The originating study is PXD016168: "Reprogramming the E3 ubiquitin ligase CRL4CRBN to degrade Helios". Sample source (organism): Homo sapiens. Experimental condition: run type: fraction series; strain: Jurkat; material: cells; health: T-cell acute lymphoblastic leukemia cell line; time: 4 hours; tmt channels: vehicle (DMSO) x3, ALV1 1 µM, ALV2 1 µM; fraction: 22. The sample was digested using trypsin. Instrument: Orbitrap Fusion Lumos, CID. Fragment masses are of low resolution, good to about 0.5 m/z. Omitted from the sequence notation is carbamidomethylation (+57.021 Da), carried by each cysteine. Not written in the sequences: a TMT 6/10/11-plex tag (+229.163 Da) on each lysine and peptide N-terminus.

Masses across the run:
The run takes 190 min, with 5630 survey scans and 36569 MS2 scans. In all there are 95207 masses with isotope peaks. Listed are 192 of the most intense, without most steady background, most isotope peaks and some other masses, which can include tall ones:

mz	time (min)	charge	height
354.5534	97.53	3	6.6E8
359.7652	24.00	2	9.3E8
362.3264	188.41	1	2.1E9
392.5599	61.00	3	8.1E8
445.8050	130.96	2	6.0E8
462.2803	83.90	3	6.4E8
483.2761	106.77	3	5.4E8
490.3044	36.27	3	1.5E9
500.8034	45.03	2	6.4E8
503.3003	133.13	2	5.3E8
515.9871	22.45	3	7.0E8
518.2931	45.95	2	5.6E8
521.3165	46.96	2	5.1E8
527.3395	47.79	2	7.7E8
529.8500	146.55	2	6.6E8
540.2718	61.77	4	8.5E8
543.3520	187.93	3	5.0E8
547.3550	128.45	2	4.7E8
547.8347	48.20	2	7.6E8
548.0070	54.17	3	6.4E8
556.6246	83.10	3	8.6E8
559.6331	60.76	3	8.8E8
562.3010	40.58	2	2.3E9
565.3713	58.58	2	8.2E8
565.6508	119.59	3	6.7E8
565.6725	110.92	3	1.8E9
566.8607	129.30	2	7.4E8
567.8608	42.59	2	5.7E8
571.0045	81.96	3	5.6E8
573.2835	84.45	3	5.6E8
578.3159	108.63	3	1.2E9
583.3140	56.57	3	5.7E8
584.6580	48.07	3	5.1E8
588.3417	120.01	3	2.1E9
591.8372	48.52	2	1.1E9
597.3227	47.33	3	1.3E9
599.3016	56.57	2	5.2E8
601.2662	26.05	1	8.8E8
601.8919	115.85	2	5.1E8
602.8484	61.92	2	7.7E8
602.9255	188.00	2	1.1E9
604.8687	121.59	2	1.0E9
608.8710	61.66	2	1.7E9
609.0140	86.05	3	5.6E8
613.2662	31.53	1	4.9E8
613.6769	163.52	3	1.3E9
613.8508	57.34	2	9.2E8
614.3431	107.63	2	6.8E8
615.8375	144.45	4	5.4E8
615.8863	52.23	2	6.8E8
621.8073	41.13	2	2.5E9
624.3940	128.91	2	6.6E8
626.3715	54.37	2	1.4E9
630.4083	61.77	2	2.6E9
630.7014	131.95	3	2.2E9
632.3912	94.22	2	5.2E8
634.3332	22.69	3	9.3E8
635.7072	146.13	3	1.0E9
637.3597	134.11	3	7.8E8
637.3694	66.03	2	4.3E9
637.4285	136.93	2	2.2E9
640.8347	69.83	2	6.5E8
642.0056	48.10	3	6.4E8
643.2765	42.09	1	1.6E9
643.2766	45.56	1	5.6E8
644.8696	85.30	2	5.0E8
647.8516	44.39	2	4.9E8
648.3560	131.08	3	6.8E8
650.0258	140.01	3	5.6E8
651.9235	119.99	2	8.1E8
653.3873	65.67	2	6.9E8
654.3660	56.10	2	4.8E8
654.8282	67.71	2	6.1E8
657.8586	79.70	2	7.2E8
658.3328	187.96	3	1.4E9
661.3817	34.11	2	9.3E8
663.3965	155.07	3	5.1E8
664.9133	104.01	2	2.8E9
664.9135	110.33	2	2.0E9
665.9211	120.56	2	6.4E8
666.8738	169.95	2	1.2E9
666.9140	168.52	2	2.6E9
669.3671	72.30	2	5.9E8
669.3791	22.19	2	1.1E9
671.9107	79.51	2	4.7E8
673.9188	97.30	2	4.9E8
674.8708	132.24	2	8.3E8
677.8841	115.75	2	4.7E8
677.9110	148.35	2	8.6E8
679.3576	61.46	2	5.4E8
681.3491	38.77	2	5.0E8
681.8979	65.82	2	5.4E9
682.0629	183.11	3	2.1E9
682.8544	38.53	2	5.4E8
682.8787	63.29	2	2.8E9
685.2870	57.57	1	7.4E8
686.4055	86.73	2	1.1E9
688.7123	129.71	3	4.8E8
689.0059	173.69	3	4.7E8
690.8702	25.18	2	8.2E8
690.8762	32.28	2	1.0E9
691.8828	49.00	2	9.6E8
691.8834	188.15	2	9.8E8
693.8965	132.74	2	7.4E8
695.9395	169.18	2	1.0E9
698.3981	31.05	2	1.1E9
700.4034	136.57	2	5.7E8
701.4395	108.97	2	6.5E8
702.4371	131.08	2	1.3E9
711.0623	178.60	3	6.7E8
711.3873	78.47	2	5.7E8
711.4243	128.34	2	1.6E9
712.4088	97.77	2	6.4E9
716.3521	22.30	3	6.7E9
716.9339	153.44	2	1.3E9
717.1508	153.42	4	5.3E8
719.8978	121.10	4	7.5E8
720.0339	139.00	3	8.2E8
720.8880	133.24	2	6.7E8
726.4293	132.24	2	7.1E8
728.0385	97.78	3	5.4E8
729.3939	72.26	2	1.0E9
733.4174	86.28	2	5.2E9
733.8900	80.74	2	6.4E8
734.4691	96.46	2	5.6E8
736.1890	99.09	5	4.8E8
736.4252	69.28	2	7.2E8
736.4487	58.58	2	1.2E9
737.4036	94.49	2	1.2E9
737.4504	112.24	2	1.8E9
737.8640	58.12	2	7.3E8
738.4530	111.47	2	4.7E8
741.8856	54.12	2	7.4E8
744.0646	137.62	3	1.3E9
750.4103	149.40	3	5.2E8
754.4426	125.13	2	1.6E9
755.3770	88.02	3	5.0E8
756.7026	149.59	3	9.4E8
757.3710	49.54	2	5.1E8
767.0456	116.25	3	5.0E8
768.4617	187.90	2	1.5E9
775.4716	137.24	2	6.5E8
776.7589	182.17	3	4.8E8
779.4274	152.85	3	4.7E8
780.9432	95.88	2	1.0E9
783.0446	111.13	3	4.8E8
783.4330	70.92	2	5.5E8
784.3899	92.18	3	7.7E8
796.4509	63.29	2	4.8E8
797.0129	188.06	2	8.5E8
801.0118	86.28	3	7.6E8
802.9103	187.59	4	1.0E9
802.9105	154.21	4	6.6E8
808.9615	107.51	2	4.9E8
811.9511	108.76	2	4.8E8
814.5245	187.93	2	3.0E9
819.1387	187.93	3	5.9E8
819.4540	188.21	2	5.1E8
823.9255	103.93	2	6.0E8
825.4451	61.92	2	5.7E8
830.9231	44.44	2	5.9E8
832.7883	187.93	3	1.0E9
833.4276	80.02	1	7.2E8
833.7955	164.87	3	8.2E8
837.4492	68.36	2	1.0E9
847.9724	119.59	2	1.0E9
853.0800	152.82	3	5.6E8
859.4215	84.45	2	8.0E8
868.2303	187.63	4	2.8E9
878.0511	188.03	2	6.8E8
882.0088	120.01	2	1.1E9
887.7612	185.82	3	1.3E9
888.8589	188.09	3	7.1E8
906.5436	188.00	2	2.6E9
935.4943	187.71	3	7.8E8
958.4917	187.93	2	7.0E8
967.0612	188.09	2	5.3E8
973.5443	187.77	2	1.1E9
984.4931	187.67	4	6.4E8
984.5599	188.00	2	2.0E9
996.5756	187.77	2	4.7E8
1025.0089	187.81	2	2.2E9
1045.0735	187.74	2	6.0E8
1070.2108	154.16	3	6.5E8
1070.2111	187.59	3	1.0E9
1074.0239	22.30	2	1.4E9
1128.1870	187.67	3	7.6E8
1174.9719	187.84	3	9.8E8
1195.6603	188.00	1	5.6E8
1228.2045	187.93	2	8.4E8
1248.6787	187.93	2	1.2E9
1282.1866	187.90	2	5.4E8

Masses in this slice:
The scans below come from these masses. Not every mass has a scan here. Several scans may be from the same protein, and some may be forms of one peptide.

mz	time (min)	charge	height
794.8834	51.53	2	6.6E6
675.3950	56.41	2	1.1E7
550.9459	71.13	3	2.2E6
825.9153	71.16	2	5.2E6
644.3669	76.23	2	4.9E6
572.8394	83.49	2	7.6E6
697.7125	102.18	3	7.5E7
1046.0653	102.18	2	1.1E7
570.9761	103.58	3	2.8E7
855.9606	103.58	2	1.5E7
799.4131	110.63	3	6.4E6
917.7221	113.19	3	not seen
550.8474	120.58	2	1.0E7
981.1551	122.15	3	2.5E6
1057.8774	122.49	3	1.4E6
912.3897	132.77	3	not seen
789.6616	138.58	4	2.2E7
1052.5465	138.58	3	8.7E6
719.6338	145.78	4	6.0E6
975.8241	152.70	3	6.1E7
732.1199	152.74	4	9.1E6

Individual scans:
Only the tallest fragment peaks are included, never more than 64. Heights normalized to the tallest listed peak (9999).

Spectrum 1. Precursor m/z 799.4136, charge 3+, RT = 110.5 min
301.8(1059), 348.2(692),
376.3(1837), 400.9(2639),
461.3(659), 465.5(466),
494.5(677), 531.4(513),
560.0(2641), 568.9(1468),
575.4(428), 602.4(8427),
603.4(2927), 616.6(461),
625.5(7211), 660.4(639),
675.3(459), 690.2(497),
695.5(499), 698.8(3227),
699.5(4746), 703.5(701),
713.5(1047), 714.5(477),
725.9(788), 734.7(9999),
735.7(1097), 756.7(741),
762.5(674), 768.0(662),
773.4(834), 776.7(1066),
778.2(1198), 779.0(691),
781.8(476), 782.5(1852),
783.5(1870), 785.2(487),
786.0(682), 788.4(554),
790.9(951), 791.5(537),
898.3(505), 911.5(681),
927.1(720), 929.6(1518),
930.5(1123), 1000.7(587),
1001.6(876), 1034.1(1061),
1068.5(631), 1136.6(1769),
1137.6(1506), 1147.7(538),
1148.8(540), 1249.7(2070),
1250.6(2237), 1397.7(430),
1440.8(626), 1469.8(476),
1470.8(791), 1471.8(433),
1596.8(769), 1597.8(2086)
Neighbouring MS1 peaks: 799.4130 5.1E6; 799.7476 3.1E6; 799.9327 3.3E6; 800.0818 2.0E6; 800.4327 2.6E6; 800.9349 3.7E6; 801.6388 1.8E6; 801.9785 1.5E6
Peak labels: 376.3 (y1), 602.4 (y3), 301.8 (y3 2+), 703.5 (y4), 400.9 (y5 2+), 929.6 (y6), 465.5 (y6 2+), 1000.7 (y7), 1147.7 (y8), 675.3 (b4), 762.5 (b5), 1136.6 (b9), 568.9 (b9 2+), 1249.7 (b10), 625.5 (b10 2+), 698.8 (b11 2+), 734.7 (b12 2+), 1596.8 (b13), 782.5 (y5-H2O), 783.5 (y5-NH3), 911.5 (y6-H2O), 560.0 (b9-H2O 2+), 603.4 (y3 isotope), 930.5 (y6 isotope), 1137.6 (b9 isotope)
Putative IDs:
1. NDESSSSSIIFAEPTPEK: 99%
From: Eukaryotic translation initiation factor 2-alpha kinase 1 (EIF2AK1, Q9BQI3)

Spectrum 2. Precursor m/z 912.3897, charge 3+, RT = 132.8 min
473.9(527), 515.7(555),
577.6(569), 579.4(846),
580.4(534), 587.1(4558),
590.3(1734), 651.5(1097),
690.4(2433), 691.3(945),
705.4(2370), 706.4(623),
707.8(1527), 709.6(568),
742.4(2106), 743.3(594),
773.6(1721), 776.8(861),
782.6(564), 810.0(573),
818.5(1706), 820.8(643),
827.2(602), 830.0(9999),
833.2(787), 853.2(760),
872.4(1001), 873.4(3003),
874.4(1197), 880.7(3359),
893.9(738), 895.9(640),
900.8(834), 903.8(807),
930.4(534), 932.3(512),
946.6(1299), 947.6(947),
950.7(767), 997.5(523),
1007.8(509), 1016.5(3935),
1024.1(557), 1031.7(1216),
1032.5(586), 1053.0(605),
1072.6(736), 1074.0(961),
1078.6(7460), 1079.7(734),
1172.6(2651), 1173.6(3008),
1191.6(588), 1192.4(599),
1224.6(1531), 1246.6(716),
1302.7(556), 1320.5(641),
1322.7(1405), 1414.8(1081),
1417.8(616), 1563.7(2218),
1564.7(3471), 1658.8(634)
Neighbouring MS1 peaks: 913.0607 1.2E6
Peak labels: 590.3 (y4), 705.4 (y5), 818.5 (y6), 946.6 (y7), 473.9 (y7 2+), 1172.6 (y9), 587.1 (y9 2+), 651.5 (y10 2+), 903.8 (y14 2+), 997.5 (y16 2+), 579.4 (b3), 742.4 (b4), 873.4 (b5), 930.4 (b6), 1031.7 (b7), 1191.6 (b8), 1563.7 (b11), 782.6 (b11 2+), 1173.6 (b8-H2O), 706.4 (y5 isotope), 743.3 (b4 isotope), 874.4 (b5 isotope), 947.6 (y7 isotope), 1032.5 (b7 isotope)
Putative IDs:
1. N[Deamidated]SFYMGTCQDEPEQLDDWNR: 98%
From: Nuclear mitotic apparatus protein 1 (NUMA1, Q14980)

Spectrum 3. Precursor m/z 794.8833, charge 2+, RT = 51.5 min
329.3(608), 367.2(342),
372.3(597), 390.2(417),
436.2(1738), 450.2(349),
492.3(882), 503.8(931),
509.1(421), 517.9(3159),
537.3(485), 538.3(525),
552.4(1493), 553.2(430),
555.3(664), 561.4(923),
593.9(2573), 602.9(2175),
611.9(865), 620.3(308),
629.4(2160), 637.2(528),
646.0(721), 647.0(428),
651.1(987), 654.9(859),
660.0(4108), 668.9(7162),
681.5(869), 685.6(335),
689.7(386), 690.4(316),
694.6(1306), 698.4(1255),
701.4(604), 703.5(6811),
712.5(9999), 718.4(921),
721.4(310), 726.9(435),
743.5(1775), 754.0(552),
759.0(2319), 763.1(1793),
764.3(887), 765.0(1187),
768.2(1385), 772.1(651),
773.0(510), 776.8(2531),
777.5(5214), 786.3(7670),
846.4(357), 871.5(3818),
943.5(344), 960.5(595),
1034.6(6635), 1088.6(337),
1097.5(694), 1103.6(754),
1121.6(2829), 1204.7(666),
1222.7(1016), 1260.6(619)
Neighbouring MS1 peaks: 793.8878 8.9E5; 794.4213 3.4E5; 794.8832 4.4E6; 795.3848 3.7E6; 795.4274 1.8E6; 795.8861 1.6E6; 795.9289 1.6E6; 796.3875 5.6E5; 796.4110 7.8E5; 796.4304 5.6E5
Peak labels: 367.2 (y3), 555.3 (y5), 718.4 (y6), 846.4 (y7), 960.5 (y8), 1097.5 (y9), 1260.6 (y10), 329.3 (b1), 492.3 (b2), 629.4 (b3), 743.5 (b4), 871.5 (b5), 436.2 (b5 2+), 1034.6 (b6), 517.9 (b6 2+), 1121.6 (b7), 561.4 (b7 2+), 1222.7 (b8), 611.9 (b8 2+), 668.9 (b9 2+), 712.5 (b10 2+), 450.2 (y4-H2O), 537.3 (y5-H2O), 538.3 (y5-NH3), 701.4 (y6-NH3), 943.5 (y8-NH3), 1103.6 (b7-H2O), 1204.7 (b8-H2O), 786.3 (parent-H2O 2+)
Putative IDs:
1. VYHNQYSTNSF: 99%
From: Nucleosome-remodeling factor subunit BPTF (BPTF, Q12830)

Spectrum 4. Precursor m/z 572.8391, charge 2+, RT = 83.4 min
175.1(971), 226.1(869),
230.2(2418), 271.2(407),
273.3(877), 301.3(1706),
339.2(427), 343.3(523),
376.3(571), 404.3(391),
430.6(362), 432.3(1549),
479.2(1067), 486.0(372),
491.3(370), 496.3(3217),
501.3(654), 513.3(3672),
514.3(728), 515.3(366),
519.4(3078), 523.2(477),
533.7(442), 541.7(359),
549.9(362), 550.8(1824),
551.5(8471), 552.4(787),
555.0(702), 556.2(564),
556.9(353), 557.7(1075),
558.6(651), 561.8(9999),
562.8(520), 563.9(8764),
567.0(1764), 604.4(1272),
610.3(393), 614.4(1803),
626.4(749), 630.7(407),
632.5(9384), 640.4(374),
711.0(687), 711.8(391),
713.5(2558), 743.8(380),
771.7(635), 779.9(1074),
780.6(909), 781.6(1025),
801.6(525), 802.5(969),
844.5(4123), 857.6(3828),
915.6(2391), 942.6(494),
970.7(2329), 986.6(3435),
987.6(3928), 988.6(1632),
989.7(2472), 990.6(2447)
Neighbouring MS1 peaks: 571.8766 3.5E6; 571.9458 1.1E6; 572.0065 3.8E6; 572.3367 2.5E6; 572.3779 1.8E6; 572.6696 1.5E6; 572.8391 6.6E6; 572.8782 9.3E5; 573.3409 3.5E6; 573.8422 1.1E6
Peak labels: 175.1 (y1), 513.3 (y4), 626.4 (y5), 713.5 (y6), 844.5 (y7), 301.3 (b1), 432.3 (b2), 519.4 (b3), 632.5 (b4), 857.6 (b6), 970.7 (b7), 271.2 (y2-NH3), 496.3 (y4-NH3), 501.3 (b3-H2O), 614.4 (b4-H2O), 273.3 (a1), 404.3 (a2), 491.3 (a3), 942.6 (a7), 563.9 (parent-H2O 2+), 514.3 (y4 isotope)
Putative IDs:
1. AMSIPQIR: 99%
From: Dihydropyrimidine dehydrogenase [NADP(+)] (DPYD, Q12882)

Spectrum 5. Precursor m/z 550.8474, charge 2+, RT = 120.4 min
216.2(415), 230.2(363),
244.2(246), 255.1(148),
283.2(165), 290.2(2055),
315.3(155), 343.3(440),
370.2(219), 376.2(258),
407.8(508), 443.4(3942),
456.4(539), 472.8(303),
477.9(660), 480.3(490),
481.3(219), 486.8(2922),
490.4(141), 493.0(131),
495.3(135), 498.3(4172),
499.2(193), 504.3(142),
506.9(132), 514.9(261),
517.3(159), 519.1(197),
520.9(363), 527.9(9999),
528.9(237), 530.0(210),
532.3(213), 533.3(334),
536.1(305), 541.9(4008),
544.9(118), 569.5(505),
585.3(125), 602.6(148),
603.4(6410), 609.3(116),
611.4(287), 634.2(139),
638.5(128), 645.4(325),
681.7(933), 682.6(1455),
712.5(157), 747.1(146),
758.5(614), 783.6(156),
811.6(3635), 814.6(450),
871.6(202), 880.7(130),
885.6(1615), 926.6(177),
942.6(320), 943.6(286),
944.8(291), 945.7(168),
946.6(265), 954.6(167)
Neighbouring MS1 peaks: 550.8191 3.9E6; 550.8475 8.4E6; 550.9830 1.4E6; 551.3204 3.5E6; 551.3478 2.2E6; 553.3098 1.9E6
Peak labels: 290.2 (y2), 532.3 (y4), 645.4 (y5), 758.5 (y6), 343.3 (b1), 456.4 (b2), 569.5 (b3), 811.6 (b5), 926.6 (b6), 541.9 (parent-H2O 2+)
Putative IDs:
1. IILELDR: 80%
2. IILEEVR: 5%
From: Protein DGCR6L (DGCR6L, Q9BY27), if the peptide is right

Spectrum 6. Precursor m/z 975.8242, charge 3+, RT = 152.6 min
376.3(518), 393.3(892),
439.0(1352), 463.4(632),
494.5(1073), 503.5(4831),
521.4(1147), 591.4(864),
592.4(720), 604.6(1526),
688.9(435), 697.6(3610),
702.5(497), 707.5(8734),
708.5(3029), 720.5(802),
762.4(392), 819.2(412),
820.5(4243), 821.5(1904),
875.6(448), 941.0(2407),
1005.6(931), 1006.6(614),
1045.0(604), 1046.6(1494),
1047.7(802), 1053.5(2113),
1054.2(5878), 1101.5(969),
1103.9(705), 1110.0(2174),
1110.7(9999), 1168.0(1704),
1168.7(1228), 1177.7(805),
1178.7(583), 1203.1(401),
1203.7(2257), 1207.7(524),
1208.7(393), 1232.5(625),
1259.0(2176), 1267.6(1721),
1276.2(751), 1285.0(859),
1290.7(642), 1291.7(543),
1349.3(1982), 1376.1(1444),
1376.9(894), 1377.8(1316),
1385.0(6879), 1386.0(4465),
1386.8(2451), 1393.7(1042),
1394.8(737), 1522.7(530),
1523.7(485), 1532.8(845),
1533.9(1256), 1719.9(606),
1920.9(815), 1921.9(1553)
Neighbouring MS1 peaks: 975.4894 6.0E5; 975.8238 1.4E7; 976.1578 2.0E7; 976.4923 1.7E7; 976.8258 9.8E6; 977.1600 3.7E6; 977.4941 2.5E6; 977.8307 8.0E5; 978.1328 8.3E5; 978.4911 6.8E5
Peak labels: 376.3 (y1), 463.4 (y2), 591.4 (y3), 720.5 (y4), 439.0 (y5 2+), 1005.6 (y6), 503.5 (y6 2+), 1207.7 (y8), 604.6 (y8 2+), 1393.7 (y10), 697.6 (y10 2+), 1522.7 (y11), 941.0 (y14 2+), 1053.5 (y16 2+), 1110.0 (y17 2+), 1203.1 (y19 2+), 1267.6 (y20 2+), 393.3 (b1), 521.4 (b2), 707.5 (b4), 820.5 (b5), 1046.6 (b7), 1177.7 (b8), 1290.7 (b9), 1532.8 (b11), 1920.9 (b15), 1103.9 (b17 2+), 1232.5 (b19 2+), 1101.5 (y17-H2O 2+ or y17-NH3 2+), 1168.0 (y18 2+ or b18 2+), 708.5 (b4 isotope), 821.5 (b5 isotope), 1006.6 (y6 isotope), 1047.7 (b7 isotope), 1178.7 (b8 isotope), 1208.7 (y8 isotope), 1291.7 (b9 isotope), 1394.8 (y10 isotope), 1523.7 (y11 isotope)
Putative IDs:
1. YQADIPEMLLEGESDEREQSK: 99%
From: Metastasis-associated protein MTA3 (MTA3, Q9BTC8)

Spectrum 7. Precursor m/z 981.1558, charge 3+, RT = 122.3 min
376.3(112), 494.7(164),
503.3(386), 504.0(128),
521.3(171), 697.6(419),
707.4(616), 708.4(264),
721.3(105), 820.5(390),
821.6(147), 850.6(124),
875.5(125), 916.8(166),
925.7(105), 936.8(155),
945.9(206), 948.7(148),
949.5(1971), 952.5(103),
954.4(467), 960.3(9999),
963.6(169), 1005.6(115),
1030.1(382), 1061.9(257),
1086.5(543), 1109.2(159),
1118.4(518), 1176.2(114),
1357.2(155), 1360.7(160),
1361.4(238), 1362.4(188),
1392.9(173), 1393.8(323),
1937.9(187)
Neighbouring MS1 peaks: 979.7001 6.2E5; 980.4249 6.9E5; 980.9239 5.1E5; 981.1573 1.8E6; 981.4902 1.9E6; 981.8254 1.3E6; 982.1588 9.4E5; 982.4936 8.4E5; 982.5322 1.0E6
Relative to scan 6, the neutral mass is about 15.99 Da heavier. The peaks in common include scan 6's b2, b4, b5, y10 and y10 2+. Moved by the same mass, divided by the ion's charge: scan 6's y16 2+ to 1061.9, y17 2+ to 1118.4.
Peak labels: 1393.8 (y10), 697.6 (y10 2+), 1061.9 (y16 2+), 1118.4 (y17 2+), 521.3 (b2), 707.4 (b4), 820.5 (b5), 960.3 (b15-H2O 2+), 708.4 (b4 isotope), 821.6 (b5 isotope)
Putative IDs:
1. YQADIPEM[Oxidation]LLEGESDEREQSK: 90%
From: Metastasis-associated protein MTA3 (MTA3, Q9BTC8)

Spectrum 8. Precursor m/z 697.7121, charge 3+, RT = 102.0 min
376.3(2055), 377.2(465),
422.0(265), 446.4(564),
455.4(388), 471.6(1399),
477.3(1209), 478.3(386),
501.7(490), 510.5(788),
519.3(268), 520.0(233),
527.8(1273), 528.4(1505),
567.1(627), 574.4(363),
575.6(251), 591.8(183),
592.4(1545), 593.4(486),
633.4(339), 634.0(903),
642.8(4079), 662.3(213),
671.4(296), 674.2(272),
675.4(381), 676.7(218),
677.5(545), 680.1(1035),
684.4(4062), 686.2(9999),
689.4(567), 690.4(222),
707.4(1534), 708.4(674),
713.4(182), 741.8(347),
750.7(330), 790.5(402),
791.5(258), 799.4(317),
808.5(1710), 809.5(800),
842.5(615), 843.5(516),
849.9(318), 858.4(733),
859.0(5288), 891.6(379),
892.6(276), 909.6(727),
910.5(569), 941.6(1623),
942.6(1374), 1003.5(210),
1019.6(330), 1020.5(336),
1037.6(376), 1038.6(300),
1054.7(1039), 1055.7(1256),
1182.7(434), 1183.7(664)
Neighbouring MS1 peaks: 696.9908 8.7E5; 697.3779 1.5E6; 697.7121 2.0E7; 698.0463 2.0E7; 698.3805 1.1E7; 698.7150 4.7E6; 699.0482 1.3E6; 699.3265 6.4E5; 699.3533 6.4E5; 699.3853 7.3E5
Peak labels: 376.3 (y1), 477.3 (y2), 592.4 (y3), 707.4 (y4), 808.5 (y5), 909.6 (y6), 1037.6 (y7), 713.4 (b5), 842.5 (b6), 941.6 (b7), 471.6 (b7 2+), 1054.7 (b8), 527.8 (b8 2+), 1182.7 (b9), 642.8 (b10 2+), 858.4 (b14 2+), 574.4 (y3-H2O), 689.4 (y4-H2O), 891.6 (y6-H2O), 1019.6 (y7-H2O), 377.2 (y1 isotope), 478.3 (y2 isotope), 593.4 (y3 isotope), 708.4 (y4 isotope), 809.5 (y5 isotope), 1038.6 (y7 isotope)
Putative IDs:
1. PGESLEVIQTTDDTK: 99%
From: FYN-binding protein 1 (FYB1, O15117)

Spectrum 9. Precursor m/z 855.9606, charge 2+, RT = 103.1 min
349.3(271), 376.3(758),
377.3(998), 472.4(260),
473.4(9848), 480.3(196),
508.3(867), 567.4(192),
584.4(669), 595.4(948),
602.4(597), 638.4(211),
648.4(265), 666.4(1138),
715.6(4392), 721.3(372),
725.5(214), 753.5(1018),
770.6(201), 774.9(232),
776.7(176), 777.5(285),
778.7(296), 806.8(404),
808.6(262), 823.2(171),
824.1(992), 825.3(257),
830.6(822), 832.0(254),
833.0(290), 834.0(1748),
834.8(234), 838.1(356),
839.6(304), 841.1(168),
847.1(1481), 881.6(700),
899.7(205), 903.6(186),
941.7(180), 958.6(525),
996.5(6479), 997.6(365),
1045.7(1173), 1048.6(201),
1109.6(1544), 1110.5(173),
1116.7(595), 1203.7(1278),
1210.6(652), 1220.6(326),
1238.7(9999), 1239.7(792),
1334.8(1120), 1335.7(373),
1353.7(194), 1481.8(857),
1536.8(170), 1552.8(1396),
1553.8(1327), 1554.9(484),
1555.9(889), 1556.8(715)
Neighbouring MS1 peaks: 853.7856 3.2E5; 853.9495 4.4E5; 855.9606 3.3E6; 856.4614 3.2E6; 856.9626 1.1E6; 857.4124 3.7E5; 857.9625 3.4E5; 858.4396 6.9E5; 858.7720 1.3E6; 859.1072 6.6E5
Peak labels: 376.3 (y1), 473.4 (y2), 602.4 (y3), 715.6 (y4), 830.6 (y5), 958.6 (y6), 1045.7 (y7), 1116.7 (y8), 1203.7 (y9), 1334.8 (y10), 377.3 (b1), 508.3 (b2), 595.4 (b3), 666.4 (b4), 753.5 (b5), 881.6 (b6), 996.5 (b7), 1109.6 (b8), 1238.7 (b9), 1335.7 (b10), 584.4 (y3-H2O), 648.4 (b4-H2O), 1220.6 (b9-H2O), 349.3 (a1), 567.4 (a3), 638.4 (a4), 725.5 (a5), 1210.6 (a9), 847.1 (parent-H2O 2+), 997.6 (b7 isotope), 1110.5 (b8 isotope), 1239.7 (b9 isotope)
Putative IDs:
1. FMSASQDLEPK: 99%
From: FYN-binding protein 1 (FYB1, O15117)

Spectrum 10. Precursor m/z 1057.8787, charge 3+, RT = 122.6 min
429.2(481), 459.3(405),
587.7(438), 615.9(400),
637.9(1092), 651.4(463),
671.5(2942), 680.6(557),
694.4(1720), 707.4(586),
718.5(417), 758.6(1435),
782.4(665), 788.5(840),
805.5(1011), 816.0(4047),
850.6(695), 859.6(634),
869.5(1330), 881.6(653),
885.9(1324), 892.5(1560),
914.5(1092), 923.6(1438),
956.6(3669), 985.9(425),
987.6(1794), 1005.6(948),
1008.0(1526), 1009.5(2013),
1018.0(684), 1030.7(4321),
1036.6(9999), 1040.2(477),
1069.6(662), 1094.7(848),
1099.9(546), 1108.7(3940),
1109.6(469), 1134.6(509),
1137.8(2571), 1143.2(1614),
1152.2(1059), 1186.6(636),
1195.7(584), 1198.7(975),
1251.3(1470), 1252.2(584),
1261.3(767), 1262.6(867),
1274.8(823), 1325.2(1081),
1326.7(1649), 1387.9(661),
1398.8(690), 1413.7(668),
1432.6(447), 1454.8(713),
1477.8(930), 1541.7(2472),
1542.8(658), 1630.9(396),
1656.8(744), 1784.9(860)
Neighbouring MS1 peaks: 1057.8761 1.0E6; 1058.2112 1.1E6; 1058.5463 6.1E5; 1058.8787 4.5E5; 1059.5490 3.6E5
Peak labels: 651.4 (y3), 782.4 (y4), 869.5 (y5), 956.6 (y6), 1069.6 (y7), 1198.7 (y8), 1326.7 (y9), 1454.8 (y10), 1541.7 (y11), 1656.8 (y12), 1784.9 (y13), 1018.0 (y15 2+), 1251.3 (y19 2+), 429.2 (b2), 671.5 (b4), 881.6 (b6), 1137.8 (b8), 1274.8 (b9), 637.9 (b9 2+), 1387.9 (b10), 694.4 (b10 2+), 758.6 (b11 2+), 1630.9 (b12), 816.0 (b12 2+), 859.6 (b13 2+), 923.6 (b14 2+), 987.6 (b15 2+), 1108.7 (b17 2+), 1152.2 (b18 2+), 1195.7 (b19 2+), 1261.3 (b20 2+), 1325.2 (b21 2+), 1398.8 (b22 2+), 850.6 (b13-H2O 2+), 914.5 (b14-H2O 2+), 1099.9 (b17-H2O 2+), 1143.2 (b18-H2O 2+), 1542.8 (y11 isotope)
Putative IDs:
1. AQLEPLQQHLQDSQQEISSMQM[Oxidation]K: 98%
From: Epidermal growth factor receptor substrate 15 (EPS15, P42566)

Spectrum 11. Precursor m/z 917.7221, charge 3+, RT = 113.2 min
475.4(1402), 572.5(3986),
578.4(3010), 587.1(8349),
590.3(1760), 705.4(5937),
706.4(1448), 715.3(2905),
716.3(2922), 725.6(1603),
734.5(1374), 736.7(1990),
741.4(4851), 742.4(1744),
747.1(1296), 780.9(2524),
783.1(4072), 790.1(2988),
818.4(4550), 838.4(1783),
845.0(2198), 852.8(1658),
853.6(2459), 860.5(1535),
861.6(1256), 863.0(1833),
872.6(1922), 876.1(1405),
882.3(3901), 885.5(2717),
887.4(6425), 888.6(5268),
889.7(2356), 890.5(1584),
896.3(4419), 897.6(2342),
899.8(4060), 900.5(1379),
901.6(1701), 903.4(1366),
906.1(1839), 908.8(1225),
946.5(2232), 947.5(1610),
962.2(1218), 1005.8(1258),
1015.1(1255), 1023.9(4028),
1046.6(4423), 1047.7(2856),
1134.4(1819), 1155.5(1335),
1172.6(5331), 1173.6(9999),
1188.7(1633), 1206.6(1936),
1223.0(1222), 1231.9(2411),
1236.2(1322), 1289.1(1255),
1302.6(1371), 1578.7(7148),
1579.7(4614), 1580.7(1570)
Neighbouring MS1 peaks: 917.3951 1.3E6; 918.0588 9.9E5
Compared with scan 2, this peptide measures about 16.00 Da heavier. The peaks in common include that scan's y4, y5 and y6. Shifted by that mass, divided by the ion's charge: that scan's b11 2+ to 790.1.
Peak labels: 475.4 (y3), 590.3 (y4), 705.4 (y5), 818.4 (y6), 947.5 (y7), 1173.6 (y9), 1302.6 (y10), 853.6 (y13 2+), 578.4 (b3), 741.4 (b4), 1046.6 (b7), 1206.6 (b8), 725.6 (b10 2+), 1578.7 (b11), 790.1 (b11 2+), 838.4 (b12 2+), 1023.9 (b15 2+), 1231.9 (b18 2+), 1289.1 (b19 2+), 1188.7 (b8-H2O), 780.9 (b11-H2O 2+), 1015.1 (b15-H2O 2+), 860.5 (a5), 706.4 (y5 isotope), 742.4 (b4 isotope), 1047.7 (b7 isotope), 1579.7 (b11 isotope)
Putative IDs:
1. NSFYM[Oxidation]GTCQDEPEQ[Deamidated]LDDWNR: 80%
2. NSFYM[Oxidation]GTCQ[Deamidated]DEPEQLDDWNR: 10%
From: Nuclear mitotic apparatus protein 1 (NUMA1, Q14980)

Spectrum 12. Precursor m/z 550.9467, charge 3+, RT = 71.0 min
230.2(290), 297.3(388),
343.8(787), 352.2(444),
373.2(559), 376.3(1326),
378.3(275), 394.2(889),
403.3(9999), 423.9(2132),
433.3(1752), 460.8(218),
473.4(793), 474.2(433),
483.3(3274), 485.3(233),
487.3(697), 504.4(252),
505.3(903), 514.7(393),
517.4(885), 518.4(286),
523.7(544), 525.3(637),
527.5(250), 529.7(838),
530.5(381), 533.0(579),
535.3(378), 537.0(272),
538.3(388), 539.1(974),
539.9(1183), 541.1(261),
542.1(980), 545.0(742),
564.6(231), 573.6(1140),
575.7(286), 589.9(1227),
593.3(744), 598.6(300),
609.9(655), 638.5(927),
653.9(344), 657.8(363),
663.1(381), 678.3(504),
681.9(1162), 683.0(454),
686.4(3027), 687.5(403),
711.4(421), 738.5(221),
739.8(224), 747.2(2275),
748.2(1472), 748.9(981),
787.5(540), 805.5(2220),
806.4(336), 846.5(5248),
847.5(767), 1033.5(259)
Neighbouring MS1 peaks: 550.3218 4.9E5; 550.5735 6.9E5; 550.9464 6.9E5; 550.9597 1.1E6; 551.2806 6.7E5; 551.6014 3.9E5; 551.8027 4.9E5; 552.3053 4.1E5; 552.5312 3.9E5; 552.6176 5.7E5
Peak labels: 376.3 (y1), 433.3 (y2), 593.3 (y3), 805.5 (y5), 403.3 (y5 2+), 483.3 (y6 2+), 539.9 (y7 2+), 653.9 (y9 2+), 686.4 (b4), 846.5 (b5), 423.9 (b5 2+), 529.7 (b7 2+), 609.9 (b8 2+), 638.5 (b9 2+), 394.2 (y5-H2O 2+), 687.5 (b4 isotope), 806.4 (y5 isotope), 847.5 (b5 isotope)
Putative IDs:
1. DDILCPDCGK: 99%
From: Four and a half LIM domains protein 2 (FHL2, Q14192)

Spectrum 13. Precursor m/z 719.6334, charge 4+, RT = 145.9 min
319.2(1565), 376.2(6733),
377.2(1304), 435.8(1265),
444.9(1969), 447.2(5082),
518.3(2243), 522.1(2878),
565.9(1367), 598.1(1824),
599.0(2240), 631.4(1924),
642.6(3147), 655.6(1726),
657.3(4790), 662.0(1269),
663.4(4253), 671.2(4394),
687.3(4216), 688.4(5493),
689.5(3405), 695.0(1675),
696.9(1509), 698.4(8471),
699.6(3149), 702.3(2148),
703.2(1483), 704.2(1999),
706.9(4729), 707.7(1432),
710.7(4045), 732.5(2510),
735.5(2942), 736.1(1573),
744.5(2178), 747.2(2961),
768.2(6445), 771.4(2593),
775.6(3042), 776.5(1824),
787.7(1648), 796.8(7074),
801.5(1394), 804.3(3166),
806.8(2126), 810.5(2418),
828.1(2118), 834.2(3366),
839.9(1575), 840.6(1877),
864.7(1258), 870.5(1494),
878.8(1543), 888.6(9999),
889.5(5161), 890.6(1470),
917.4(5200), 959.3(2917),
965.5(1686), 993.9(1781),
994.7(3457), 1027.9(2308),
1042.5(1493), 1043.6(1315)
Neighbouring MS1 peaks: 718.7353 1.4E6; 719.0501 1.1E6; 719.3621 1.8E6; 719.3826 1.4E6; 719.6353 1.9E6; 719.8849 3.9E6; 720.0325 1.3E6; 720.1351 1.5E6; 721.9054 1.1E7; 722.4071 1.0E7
Peak labels: 319.2 (y3), 376.2 (y4), 447.2 (y5), 518.3 (y6), 688.4 (y8), 775.6 (y9), 642.6 (y15 2+), 671.2 (y16 2+), 706.9 (y17 2+), 839.9 (y20 2+), 917.4 (y22 2+), 744.5 (b4), 801.5 (b5), 888.6 (b6), 796.8 (b15 2+), 631.4 (y7 or b3), 377.2 (y4 isotope), 776.5 (y9 isotope), 889.5 (b6 isotope)
Putative IDs:
1. CLQLGSPGPGPVAAGPGPASVSGLAAGSGR as its M+1 isotope: 99%
From: Uncharacterized protein KIAA2013 (KIAA2013, Q8IYS2)

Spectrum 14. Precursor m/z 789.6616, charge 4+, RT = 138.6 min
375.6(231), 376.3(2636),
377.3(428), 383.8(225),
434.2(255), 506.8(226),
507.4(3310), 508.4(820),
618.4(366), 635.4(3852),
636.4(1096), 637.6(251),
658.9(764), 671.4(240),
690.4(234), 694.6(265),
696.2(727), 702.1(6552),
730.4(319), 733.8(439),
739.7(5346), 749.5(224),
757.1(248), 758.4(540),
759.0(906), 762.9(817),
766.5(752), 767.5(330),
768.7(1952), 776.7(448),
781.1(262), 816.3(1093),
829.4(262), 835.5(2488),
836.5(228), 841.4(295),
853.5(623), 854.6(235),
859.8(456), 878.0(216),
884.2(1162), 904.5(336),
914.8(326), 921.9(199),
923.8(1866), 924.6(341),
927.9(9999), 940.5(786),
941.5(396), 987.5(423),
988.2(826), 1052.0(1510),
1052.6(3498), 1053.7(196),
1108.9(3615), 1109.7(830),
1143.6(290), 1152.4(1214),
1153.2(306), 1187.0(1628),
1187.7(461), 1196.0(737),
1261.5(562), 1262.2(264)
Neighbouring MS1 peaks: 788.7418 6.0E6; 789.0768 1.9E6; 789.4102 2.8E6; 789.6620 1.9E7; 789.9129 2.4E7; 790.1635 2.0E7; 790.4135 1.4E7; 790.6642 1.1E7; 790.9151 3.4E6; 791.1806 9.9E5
Against scan 10, this peptide measures about 16.00 Da lighter. Recurring here: that scan's b4, b10 2+, b12 2+, b13 2+, b14 2+, b15 2+, b17 2+ and b18 2+. Moved by the same mass: that scan's y3 to 635.4, y4 to 766.5, y5 to 853.5, y6 to 940.5.
Peak labels: 376.3 (y1), 507.4 (y2), 635.4 (y3), 766.5 (y4), 383.8 (y4 2+), 853.5 (y5), 940.5 (y6), 671.4 (b4), 694.6 (b10 2+), 816.3 (b12 2+), 859.8 (b13 2+), 923.8 (b14 2+), 987.5 (b15 2+), 1052.0 (b16 2+), 1108.9 (b17 2+), 1152.4 (b18 2+), 618.4 (y3-NH3), 835.5 (y5-H2O), 1187.0 (b19-H2O 2+ or b19-NH3 2+), 377.3 (y1 isotope), 508.4 (y2 isotope), 636.4 (y3 isotope), 767.5 (y4 isotope), 854.6 (y5 isotope)
Putative IDs:
1. AQLEPLQQHLQDSQQEISSMQMK: 99%
From: Epidermal growth factor receptor substrate 15 (EPS15, P42566)

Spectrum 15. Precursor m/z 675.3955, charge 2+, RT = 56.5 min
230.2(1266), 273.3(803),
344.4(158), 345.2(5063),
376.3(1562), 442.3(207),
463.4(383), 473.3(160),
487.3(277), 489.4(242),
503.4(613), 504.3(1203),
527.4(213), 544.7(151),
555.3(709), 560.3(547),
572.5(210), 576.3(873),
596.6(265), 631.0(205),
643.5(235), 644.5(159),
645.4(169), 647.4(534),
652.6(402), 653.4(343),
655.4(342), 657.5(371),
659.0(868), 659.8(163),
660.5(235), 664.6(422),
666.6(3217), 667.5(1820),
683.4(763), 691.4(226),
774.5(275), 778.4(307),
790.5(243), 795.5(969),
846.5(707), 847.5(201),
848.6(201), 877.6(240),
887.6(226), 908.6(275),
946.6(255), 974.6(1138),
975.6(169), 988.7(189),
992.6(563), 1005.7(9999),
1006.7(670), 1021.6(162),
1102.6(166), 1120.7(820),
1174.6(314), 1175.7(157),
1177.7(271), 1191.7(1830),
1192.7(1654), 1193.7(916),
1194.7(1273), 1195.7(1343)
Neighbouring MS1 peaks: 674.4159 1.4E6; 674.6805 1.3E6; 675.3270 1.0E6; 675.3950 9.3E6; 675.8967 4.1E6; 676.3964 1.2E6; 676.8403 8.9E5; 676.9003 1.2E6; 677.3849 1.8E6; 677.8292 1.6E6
Peak labels: 376.3 (y1), 504.3 (y2), 667.5 (y3), 795.5 (y4), 908.6 (y5), 1005.7 (y6), 503.4 (y6 2+), 345.2 (b1), 442.3 (b2), 555.3 (b3), 683.4 (b4), 846.5 (b5), 974.6 (b6), 487.3 (y2-NH3), 778.4 (y4-NH3), 527.4 (a3), 946.6 (a6), 666.6 (parent-H2O 2+), 847.5 (b5 isotope), 975.6 (b6 isotope), 1006.7 (y6 isotope)
Putative IDs:
1. DPLQYQK: 99%
From: RecQ-mediated genome instability protein 1 (RMI1, Q9H9A7)

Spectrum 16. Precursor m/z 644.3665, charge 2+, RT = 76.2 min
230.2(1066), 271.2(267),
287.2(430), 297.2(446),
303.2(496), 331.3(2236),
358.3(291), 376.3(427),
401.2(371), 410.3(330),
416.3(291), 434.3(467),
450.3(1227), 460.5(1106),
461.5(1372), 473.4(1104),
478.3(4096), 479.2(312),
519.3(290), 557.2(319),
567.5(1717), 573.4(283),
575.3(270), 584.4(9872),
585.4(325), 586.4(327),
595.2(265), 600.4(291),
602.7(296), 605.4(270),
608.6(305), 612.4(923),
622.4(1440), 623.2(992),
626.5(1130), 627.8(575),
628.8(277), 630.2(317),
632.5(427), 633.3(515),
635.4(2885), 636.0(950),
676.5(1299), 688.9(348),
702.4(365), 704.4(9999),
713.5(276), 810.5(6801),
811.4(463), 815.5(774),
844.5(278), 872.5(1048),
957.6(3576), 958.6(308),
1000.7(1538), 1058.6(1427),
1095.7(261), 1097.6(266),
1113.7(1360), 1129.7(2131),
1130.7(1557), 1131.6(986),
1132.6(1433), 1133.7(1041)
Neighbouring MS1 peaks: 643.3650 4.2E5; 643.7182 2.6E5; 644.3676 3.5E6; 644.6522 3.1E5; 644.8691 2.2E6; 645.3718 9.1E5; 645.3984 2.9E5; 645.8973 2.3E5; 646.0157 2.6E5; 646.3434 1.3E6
Peak labels: 416.3 (y3), 584.4 (y5), 713.5 (y6), 810.5 (y7), 957.6 (y8), 331.3 (b1), 478.3 (b2), 575.3 (b3), 704.4 (b4), 872.5 (b6), 1000.7 (b7), 1113.7 (b8), 271.2 (y2-NH3), 567.5 (y5-NH3), 460.5 (b2-H2O), 1095.7 (b8-H2O), 303.2 (a1), 450.3 (a2), 676.5 (a4), 635.4 (parent-H2O 2+), 479.2 (b2 isotope), 585.4 (y5 isotope), 811.4 (y7 isotope), 958.6 (y8 isotope)
Putative IDs:
1. TFPEPAQLR: 99%
From: Zinc finger protein 579 (ZNF579, Q8NAF0)

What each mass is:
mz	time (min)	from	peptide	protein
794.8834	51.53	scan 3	VYHNQYSTNSF	BPTF
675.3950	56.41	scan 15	DPLQYQK	RMI1
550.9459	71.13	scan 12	DDILCPDCGK	FHL2
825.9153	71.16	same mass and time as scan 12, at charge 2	DDILCPDCGK	FHL2
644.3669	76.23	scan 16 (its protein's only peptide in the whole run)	TFPEPAQLR	ZNF579 (rests on one peptide)
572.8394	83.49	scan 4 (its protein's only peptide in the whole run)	AMSIPQIR	DPYD (rests on one peptide)
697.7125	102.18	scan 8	PGESLEVIQTTDDTK	FYB1
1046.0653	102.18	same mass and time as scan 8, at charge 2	PGESLEVIQTTDDTK	FYB1
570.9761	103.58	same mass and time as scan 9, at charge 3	FMSASQDLEPK	FYB1
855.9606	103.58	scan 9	FMSASQDLEPK	FYB1
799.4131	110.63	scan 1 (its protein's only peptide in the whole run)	NDESSSSSIIFAEPTPEK	EIF2AK1 (rests on one peptide)
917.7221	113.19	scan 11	NSFYM[Oxidation]GTCQDEPEQ[Deamidated]LDDWNR (site uncertain)	NUMA1
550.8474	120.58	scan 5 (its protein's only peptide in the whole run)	IILELDR (uncertain)	DGCR6L, if the peptide is right (rests on one peptide)
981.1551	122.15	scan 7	YQADIPEM[Oxidation]LLEGESDEREQSK	MTA3
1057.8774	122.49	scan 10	AQLEPLQQHLQDSQQEISSMQM[Oxidation]K	EPS15
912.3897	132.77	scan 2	N[Deamidated]SFYMGTCQDEPEQLDDWNR	NUMA1
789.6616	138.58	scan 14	AQLEPLQQHLQDSQQEISSMQMK	EPS15
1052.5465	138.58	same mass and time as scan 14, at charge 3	AQLEPLQQHLQDSQQEISSMQMK	EPS15
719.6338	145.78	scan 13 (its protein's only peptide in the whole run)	CLQLGSPGPGPVAAGPGPASVSGLAAGSGR as its M+1 isotope	KIAA2013 (rests on one peptide)
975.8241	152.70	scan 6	YQADIPEMLLEGESDEREQSK	MTA3
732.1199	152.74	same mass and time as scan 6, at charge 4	YQADIPEMLLEGESDEREQSK	MTA3

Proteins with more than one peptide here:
- Scans 8 and 9: 2 peptides of FYN-binding protein 1 (FYB1, O15117). These scans cover residues 180-190 and 731-745 of its 783 residues.